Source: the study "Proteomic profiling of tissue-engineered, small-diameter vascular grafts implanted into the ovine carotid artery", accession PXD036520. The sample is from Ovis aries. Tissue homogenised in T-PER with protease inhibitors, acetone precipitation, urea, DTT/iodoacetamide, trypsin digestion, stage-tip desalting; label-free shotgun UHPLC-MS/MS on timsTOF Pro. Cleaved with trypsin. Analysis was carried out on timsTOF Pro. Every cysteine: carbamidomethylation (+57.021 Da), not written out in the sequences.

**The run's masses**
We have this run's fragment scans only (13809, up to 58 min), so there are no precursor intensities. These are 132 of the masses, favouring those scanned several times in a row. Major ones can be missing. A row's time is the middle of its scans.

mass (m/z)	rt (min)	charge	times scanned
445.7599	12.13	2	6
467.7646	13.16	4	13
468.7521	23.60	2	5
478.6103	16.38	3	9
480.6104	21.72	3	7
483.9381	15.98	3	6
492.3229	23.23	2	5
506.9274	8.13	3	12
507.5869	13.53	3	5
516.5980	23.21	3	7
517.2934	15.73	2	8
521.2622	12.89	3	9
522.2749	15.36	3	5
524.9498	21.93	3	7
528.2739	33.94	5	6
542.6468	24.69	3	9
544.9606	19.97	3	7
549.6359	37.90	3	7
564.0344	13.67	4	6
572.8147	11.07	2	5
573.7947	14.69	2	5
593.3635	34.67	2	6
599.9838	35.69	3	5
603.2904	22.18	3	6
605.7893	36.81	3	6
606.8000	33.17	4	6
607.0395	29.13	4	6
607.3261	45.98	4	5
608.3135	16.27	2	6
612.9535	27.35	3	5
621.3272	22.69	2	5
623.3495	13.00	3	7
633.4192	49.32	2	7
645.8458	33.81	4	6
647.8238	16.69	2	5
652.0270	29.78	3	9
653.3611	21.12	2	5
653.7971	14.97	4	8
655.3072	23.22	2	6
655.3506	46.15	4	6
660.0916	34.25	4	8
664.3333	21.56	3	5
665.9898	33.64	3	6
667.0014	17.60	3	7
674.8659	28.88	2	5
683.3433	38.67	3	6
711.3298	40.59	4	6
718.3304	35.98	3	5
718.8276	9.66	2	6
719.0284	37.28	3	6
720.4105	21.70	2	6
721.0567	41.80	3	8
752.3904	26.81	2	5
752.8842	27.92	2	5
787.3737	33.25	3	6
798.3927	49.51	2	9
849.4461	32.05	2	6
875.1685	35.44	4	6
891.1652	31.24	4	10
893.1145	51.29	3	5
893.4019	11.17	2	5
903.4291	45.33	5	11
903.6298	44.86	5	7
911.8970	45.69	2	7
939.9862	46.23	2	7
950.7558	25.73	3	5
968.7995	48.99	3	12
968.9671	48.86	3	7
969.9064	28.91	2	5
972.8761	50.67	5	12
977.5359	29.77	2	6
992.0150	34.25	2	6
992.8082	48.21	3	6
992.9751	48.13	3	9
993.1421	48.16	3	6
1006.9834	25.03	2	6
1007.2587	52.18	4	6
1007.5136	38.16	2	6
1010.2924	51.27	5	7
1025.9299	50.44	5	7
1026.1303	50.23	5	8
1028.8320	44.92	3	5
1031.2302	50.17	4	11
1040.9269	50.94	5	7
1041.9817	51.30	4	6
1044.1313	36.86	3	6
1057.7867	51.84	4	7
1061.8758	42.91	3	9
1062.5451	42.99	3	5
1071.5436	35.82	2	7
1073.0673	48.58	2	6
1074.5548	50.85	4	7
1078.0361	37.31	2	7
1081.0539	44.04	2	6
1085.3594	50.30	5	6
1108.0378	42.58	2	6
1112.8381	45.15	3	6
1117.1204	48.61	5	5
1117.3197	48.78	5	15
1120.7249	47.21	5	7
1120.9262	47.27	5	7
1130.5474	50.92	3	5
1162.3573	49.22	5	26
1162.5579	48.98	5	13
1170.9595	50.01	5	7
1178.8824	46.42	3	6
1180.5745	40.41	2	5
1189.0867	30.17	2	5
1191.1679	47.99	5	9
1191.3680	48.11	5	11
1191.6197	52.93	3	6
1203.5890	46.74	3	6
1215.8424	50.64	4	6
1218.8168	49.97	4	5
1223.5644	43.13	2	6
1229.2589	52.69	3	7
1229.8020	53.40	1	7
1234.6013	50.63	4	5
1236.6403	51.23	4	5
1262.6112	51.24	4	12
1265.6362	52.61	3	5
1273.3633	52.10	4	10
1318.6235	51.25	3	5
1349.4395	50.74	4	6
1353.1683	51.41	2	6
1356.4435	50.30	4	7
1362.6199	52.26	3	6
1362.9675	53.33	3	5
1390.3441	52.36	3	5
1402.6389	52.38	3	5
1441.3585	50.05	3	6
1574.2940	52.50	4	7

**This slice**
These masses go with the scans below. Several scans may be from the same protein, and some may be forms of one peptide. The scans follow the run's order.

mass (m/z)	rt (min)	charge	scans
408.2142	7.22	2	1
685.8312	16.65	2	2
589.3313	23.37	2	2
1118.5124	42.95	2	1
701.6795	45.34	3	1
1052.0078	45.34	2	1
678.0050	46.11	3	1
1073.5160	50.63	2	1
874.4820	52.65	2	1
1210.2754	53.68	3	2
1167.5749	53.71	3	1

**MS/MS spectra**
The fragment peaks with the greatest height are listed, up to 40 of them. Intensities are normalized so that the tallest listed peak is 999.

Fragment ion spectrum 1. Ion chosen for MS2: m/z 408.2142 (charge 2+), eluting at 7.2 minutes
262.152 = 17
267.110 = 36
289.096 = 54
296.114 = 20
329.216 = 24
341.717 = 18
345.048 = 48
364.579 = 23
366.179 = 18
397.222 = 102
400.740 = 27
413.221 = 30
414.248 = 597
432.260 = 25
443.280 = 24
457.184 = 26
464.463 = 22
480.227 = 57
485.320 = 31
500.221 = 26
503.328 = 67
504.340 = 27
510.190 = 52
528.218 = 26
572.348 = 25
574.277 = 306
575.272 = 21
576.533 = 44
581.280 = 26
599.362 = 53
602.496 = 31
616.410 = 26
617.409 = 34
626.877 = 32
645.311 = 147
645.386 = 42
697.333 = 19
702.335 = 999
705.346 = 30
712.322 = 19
Likeliest peptide: IGACPAAR (confident)
From: Prosaposin (JEQ12_012959, A0A835ZK16)
Explained peaks: 289.096 = int GAC; 397.222 = y4-NH3; 414.248 = y4; 574.277 = y5; 645.311 = y6; 702.335 = y7

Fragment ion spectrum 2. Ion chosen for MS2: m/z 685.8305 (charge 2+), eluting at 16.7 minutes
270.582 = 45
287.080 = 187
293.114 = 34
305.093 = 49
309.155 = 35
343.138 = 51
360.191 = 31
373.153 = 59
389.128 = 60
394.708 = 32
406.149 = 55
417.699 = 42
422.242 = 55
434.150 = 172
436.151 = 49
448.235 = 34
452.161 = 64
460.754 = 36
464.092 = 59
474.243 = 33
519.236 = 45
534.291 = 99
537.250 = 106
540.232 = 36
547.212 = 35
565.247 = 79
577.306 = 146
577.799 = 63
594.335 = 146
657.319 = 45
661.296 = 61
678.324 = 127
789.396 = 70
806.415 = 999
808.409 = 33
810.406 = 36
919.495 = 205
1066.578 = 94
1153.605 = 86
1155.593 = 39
Likeliest peptide: GCSFLPDQYRK (confident)
From: Prosaposin (JEQ12_012959, A0A835ZK16)
Explained peaks: 287.080 = b3-H2O; 305.093 = b3; 394.708 = y6-H2O++; 434.150 = b4-H2O; 448.235 = int QYR; 452.161 = b4; 537.250 = a5; 565.247 = b5; 577.306 = y9++; 594.335 = y4; 657.319 = y10++; 789.396 = y6-NH3; 806.415 = y6; 919.495 = y7; 1066.578 = y8; 1153.605 = y9

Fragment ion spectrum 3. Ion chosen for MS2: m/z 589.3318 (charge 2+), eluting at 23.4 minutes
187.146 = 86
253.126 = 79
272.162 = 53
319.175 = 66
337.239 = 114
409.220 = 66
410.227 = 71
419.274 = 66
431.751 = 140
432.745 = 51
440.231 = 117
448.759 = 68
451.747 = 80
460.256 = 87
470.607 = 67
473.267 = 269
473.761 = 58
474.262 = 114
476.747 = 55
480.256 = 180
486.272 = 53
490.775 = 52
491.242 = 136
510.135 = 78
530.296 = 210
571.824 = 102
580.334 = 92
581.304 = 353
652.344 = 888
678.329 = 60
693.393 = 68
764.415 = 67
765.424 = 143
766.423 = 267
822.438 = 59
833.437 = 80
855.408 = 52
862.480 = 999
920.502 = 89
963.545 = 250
Likeliest peptide: TLTPIATAYAR (confident)
From: 5-aminoimidazole-4-carboxamide ribonucleotide formyltransferase/IMP cyclohydrolase (ATIC, A0AC11CLN4)
Explained peaks: 187.146 = a2; 409.220 = y3; 431.751 = y8++; 473.267 = y9-H2O++; 473.761 = y9-NH3++; 480.256 = y4; 530.296 = y10-NH3++; 580.334 = p-H2O++; 581.304 = y5; 652.344 = y6; 765.424 = y7; 862.480 = y8

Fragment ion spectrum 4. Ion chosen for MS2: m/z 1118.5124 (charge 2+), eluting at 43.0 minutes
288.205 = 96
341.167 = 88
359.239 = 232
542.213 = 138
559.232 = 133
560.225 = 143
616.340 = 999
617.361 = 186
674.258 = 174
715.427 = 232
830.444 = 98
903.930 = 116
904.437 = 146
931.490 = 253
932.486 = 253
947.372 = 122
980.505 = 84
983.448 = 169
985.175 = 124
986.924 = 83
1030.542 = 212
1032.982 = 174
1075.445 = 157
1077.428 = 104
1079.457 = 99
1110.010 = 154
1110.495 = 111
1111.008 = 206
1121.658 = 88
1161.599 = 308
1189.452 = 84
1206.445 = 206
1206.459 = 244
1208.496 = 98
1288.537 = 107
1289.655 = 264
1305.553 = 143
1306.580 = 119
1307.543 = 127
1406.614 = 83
Likeliest peptide: GNVCQDCIQMVTDVQEALR (confident)
From: Prosaposin (JEQ12_012959, A0A835ZK16)
Explained peaks: 288.205 = y2; 359.239 = y3; 542.213 = b5-NH3; 559.232 = b5; 616.340 = y5; 674.258 = b6; 830.444 = y7; 931.490 = y8; 932.486 = y8 isotope; 947.372 = b8; 983.448 = y16++; 1030.542 = y9; 1032.982 = y17++; 1075.445 = b9; 1110.010 = p-NH3++; 1161.599 = y10; 1189.452 = b10-NH3; 1206.459 = b10; 1288.537 = b11-NH3; 1289.655 = y11; 1305.553 = b11; 1406.614 = b12

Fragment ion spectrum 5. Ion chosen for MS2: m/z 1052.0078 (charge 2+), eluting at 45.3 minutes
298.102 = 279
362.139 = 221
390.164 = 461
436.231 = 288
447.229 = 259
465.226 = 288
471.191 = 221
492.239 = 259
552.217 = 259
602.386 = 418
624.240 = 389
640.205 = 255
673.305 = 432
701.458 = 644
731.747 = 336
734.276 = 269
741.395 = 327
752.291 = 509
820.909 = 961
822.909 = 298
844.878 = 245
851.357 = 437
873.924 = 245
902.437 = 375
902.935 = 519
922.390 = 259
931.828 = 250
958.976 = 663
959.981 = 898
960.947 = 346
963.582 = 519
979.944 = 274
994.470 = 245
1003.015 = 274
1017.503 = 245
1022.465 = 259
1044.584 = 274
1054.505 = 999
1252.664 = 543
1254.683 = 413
Likeliest peptide: ADIYCEVCEYVVKEVVK (confident)
From: Prosaposin (JEQ12_012959, A0A835ZK16)
Explained peaks: 602.386 = y5; 701.458 = y6; 734.276 = b6-H2O; 752.291 = b6; 820.909 = y13++; 851.357 = b7; 902.437 = y14++; 902.935 = y14++ isotope; 958.976 = y15++; 963.582 = y8; 1252.664 = y10

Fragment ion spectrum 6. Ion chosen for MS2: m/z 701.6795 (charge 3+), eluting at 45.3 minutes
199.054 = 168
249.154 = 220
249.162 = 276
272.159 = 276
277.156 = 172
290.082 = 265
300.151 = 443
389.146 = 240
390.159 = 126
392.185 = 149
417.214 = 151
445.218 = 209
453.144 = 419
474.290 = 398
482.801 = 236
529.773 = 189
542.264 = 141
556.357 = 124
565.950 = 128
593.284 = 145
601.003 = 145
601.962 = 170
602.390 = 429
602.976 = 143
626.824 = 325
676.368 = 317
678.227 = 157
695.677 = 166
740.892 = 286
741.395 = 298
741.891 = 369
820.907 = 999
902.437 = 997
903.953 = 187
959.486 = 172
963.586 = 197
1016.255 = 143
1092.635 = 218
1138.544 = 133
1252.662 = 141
Same neutral mass as scan 5, in a different charge state and at about the same time. The peaks in common include that scan's y5, y8, y10, y13++ and y14++.
Likeliest peptide: ADIYCEVCEYVVKEVVK (confident)
From: Prosaposin (JEQ12_012959, A0A835ZK16)
Explained peaks: 249.162 = int IY-CO; 272.159 = a3; 277.156 = int IY; 290.082 = int CE; 300.151 = b3; 389.146 = int CEV; 392.185 = int DIY; 453.144 = int YCE; 474.290 = y4; 601.962 = y14+++; 602.390 = y5; 626.824 = y10++; 676.368 = y11++; 695.677 = p-H2O+++; 740.892 = y12++; 741.395 = y12++ isotope; 741.891 = y12++ 2nd isotope; 820.907 = y13++; 902.437 = y14++; 963.586 = y8; 1092.635 = y9; 1252.662 = y10

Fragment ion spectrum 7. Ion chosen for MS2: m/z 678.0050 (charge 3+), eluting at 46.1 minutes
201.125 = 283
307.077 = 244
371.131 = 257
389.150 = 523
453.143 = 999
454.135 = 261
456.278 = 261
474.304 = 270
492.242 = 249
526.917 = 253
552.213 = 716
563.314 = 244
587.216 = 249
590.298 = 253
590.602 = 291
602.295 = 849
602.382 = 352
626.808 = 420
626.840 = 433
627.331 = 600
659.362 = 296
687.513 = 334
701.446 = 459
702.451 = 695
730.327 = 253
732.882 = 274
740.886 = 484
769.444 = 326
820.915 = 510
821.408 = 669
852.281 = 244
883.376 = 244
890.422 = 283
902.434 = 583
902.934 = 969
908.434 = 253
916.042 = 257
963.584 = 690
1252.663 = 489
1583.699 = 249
Relative to scan 5, the neutral mass is about 71.01 Da lighter. Shared peaks include scan 5's y5, y6, y8, y10, y13++ and y14++.
Likeliest peptide: DIYCEVCEYVVKEVVK (probable)
From: Prosaposin (JEQ12_012959, A0A835ZK16)
Explained peaks: 201.125 = a2; 389.150 = int CEV; 453.143 = int YCE; 456.278 = y4-H2O; 552.213 = b4; 602.382 = y5; 626.840 = y10++; 701.446 = y6; 740.886 = y12++; 820.915 = y13++; 902.434 = y14++; 902.934 = y14++ isotope; 963.584 = y8; 1252.663 = y10

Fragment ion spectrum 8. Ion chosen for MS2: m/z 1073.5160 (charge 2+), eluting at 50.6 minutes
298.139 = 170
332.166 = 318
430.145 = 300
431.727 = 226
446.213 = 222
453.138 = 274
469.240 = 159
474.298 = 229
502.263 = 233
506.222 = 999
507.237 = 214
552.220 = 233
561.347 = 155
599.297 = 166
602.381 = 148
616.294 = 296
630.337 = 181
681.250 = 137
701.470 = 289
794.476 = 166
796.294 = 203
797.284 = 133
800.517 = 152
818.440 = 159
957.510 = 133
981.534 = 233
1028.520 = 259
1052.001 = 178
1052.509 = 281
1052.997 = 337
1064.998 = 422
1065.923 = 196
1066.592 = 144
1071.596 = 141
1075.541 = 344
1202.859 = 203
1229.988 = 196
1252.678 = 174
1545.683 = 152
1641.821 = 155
Likeliest peptide: [Carbamyl]-ADIYCEVCEYVVKEVVK (unlikely)
From: Prosaposin (JEQ12_012959, A0A835ZK16), if the peptide is right
Explained peaks: 453.138 = int YCE; 474.298 = y4; 506.222 = b4; 602.381 = y5; 800.517 = y7; 1064.998 = p-NH3++; 1252.678 = y10

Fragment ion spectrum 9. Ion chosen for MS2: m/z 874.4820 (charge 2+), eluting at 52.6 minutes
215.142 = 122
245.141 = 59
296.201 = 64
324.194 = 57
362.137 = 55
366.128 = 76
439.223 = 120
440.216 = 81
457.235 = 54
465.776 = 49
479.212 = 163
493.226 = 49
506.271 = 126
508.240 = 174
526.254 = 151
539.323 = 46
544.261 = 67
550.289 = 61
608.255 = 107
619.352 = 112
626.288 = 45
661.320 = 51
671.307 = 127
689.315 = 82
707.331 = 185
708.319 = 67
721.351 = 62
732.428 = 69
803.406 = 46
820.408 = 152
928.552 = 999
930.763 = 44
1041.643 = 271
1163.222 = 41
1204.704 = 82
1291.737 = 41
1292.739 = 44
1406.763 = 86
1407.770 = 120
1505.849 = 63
Likeliest peptide: EIVDSYLPVILDMIK (confident)
From: Prosaposin (JEQ12_012959, A0A835ZK16)
Explained peaks: 215.142 = a2; 324.194 = b3-H2O; 366.128 = int DSY; 439.223 = b4-H2O; 457.235 = b4; 479.212 = int DSYL; 506.271 = y4; 526.254 = b5-H2O; 544.261 = b5; 619.352 = y5; 689.315 = b6-H2O; 707.331 = b6; 732.428 = y6; 820.408 = b7; 928.552 = y8; 1041.643 = y9; 1204.704 = y10; 1291.737 = y11; 1292.739 = y11 isotope; 1406.763 = y12; 1407.770 = y12 isotope; 1505.849 = y13

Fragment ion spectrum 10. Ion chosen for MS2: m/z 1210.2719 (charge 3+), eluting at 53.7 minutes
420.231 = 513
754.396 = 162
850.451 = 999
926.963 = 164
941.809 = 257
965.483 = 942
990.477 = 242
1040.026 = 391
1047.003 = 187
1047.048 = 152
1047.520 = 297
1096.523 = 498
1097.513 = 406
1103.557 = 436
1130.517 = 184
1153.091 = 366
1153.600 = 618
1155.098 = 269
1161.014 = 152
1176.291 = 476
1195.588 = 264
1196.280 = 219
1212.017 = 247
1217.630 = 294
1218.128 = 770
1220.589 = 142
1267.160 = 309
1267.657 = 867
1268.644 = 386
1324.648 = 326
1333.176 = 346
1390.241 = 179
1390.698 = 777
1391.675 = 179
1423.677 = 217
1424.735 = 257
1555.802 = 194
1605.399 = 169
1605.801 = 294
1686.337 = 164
Likeliest peptide: KQCDQFVTEYEPVLIEILVEVMDPSFVCLK (probable)
From: Prosaposin (JEQ12_012959, A0A835ZK16)
Explained peaks: 420.231 = y3; 850.451 = y7; 965.483 = y8; 990.477 = b16++; 1047.003 = b17++; 1096.523 = y9; 1103.557 = b18++; 1153.091 = b19++; 1153.600 = b19++ isotope; 1195.588 = y10; 1217.630 = b20++; 1218.128 = b20++ isotope; 1267.160 = b21++; 1267.657 = b21++ isotope; 1324.648 = y11; 1423.677 = y12

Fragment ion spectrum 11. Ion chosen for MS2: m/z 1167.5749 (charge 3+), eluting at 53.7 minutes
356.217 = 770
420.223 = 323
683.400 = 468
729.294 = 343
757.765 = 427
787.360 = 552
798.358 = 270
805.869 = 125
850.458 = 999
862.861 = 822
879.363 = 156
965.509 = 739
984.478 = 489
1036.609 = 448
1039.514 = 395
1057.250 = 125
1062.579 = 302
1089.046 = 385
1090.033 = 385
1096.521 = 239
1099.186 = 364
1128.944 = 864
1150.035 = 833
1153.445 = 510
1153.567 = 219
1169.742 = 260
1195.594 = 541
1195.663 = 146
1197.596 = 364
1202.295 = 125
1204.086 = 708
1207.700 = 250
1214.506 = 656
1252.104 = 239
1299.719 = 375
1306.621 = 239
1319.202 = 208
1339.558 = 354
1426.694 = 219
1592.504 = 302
Relative to scan 10, this peptide measures about 128.09 Da lighter. Shared peaks include that scan's y3, y7, y9 and y10.
Likeliest peptide: QCDQFVTEYEPVLIEILVEVMDPSFVCLK (possible)
From: Prosaposin (JEQ12_012959, A0A835ZK16), if the peptide is right
Explained peaks: 420.223 = y3; 850.458 = y7; 879.363 = b7; 1096.521 = y9; 1153.445 = b9-H2O; 1195.594 = y10; 1306.621 = y11-H2O

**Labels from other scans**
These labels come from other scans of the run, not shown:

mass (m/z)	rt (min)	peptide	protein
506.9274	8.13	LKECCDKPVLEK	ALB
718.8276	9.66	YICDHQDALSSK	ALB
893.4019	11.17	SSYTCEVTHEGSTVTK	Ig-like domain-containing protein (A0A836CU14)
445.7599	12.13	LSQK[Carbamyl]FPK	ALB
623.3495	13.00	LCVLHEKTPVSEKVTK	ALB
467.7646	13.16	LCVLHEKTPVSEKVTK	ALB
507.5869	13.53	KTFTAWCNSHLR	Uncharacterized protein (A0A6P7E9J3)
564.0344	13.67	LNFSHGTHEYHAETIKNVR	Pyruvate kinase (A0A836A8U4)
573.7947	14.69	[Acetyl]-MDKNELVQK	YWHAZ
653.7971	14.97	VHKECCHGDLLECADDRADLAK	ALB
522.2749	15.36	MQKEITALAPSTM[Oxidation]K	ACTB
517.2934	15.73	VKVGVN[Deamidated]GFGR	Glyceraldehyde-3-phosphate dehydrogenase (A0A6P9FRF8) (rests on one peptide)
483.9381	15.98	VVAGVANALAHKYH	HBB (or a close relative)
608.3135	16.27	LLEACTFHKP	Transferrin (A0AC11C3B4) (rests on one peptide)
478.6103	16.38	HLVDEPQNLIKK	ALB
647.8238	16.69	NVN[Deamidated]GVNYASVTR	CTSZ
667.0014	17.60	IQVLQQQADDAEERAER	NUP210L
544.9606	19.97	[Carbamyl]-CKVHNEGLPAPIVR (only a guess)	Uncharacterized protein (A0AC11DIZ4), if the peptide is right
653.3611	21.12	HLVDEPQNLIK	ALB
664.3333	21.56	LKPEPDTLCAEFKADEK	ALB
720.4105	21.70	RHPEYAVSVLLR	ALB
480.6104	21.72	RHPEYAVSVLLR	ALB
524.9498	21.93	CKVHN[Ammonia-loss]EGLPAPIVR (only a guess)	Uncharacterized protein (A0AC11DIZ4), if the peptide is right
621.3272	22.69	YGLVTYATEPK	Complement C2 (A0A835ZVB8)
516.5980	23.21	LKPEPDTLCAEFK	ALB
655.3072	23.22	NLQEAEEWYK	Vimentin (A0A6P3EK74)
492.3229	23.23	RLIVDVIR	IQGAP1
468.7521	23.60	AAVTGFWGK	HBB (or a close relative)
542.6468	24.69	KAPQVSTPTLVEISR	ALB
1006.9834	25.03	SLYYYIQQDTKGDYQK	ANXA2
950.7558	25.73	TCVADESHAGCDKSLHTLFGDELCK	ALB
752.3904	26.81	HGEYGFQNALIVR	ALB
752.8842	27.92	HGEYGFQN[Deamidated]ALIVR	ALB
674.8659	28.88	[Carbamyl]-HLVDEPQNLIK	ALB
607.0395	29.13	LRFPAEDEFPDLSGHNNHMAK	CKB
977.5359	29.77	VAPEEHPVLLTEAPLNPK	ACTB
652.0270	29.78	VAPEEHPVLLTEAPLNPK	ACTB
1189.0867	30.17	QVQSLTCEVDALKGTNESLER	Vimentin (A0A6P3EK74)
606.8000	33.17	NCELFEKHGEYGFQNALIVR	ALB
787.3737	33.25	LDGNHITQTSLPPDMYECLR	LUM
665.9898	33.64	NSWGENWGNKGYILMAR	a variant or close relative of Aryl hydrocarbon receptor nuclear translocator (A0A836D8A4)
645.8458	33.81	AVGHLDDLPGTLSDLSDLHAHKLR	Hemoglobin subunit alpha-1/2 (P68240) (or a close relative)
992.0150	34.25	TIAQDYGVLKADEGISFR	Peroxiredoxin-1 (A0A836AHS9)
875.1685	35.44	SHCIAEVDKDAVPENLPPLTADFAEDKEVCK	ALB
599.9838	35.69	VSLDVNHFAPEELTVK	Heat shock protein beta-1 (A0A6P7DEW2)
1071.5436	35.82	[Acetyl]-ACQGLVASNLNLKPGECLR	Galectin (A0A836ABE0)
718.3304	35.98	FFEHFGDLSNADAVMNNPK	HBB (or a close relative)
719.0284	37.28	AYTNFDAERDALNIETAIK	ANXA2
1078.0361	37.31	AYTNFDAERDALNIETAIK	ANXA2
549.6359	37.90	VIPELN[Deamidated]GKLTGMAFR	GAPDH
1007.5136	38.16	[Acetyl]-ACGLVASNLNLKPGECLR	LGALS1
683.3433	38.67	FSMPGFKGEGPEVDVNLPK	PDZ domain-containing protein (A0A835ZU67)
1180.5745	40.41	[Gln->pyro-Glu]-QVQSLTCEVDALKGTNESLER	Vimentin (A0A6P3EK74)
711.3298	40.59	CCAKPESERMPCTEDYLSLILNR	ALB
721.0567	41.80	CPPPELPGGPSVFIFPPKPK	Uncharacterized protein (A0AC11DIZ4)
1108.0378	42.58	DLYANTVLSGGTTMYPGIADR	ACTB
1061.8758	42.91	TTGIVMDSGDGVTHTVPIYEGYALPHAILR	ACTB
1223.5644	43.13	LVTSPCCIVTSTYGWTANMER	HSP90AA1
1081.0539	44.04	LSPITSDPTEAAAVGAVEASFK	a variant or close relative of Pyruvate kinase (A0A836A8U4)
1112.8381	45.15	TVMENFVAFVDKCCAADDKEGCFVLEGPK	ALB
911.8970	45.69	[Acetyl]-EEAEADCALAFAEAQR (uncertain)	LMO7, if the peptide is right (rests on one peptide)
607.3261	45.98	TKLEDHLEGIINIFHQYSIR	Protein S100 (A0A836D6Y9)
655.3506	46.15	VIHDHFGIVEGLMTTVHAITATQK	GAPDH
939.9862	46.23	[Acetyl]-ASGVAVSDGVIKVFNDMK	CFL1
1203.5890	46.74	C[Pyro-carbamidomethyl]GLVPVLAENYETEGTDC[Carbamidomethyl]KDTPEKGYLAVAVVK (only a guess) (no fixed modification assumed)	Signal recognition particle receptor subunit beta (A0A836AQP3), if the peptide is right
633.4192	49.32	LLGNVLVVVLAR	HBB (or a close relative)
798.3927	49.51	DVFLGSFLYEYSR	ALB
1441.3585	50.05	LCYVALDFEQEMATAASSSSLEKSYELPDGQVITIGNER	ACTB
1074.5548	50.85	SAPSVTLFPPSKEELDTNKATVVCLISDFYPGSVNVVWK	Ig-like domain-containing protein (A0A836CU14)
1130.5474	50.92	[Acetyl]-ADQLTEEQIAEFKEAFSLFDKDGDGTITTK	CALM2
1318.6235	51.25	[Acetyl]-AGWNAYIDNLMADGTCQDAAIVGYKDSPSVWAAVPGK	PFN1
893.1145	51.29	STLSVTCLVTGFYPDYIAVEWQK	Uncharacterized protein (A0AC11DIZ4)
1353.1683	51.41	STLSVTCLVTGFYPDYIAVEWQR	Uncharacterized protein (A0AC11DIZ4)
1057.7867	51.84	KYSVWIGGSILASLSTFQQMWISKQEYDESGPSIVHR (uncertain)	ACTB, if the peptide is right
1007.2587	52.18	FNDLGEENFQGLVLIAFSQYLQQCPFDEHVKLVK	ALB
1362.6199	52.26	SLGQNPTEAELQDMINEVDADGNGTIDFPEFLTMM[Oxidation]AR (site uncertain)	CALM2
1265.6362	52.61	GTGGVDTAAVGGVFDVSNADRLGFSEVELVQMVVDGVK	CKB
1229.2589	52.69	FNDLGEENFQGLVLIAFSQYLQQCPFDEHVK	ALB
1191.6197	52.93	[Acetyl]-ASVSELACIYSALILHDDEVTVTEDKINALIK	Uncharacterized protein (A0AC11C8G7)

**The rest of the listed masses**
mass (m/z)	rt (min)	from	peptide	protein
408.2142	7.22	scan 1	IGACPAAR	Prosaposin (A0A835ZK16)
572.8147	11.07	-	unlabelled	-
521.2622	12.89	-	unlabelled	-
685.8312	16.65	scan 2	GCSFLPDQYRK	Prosaposin (A0A835ZK16)
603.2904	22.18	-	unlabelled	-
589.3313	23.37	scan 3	TLTPIATAYAR	ATIC
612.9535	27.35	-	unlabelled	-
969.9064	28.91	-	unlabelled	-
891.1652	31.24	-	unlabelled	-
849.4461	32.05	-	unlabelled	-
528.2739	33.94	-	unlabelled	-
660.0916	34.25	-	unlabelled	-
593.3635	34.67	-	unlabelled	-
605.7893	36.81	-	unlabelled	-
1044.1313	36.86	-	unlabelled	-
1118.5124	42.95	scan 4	GNVCQDCIQMVTDVQEALR	Prosaposin (A0A835ZK16)
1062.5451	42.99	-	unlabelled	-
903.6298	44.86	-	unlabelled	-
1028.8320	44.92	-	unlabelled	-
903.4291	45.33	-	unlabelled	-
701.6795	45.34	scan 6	ADIYCEVCEYVVKEVVK	Prosaposin (A0A835ZK16)
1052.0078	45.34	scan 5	ADIYCEVCEYVVKEVVK	Prosaposin (A0A835ZK16)
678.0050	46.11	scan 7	DIYCEVCEYVVKEVVK	Prosaposin (A0A835ZK16)
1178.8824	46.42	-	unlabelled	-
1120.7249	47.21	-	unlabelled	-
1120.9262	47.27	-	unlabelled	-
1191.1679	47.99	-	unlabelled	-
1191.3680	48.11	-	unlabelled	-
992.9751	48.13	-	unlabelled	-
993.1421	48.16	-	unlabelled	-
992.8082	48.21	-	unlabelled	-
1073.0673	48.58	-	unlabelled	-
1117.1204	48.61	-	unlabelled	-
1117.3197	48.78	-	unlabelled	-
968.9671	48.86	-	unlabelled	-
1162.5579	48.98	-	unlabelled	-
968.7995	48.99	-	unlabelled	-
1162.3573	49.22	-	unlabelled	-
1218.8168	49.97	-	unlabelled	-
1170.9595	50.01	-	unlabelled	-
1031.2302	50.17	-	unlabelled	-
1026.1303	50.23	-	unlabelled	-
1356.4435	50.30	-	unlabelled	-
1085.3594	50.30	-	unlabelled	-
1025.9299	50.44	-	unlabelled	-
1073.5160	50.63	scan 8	[Carbamyl]-ADIYCEVCEYVVKEVVK (only a guess)	Prosaposin (A0A835ZK16), if the peptide is right
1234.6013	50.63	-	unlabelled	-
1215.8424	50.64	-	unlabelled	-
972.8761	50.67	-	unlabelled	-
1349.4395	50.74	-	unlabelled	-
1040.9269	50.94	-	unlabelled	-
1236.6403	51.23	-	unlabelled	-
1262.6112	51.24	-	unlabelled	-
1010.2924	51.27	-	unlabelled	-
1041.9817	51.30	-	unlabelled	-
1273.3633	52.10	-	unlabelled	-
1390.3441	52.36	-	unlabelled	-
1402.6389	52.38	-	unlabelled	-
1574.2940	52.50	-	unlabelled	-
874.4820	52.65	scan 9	EIVDSYLPVILDMIK	Prosaposin (A0A835ZK16)
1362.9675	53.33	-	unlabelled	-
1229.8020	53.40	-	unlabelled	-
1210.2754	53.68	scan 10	KQCDQFVTEYEPVLIEILVEVMDPSFVCLK	Prosaposin (A0A835ZK16)
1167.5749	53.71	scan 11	QCDQFVTEYEPVLIEILVEVMDPSFVCLK (uncertain)	Prosaposin (A0A835ZK16), if the peptide is right

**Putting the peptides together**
- Scans 1, 2, 4, 5, 6, 7, 9 and 10: 7 peptides of Prosaposin (JEQ12_012959, A0A835ZK16). These scans cover residues 108-122, 196-214, 312-328 and 440-487 of its 525 residues. Scans 8 and 11 may belong here too.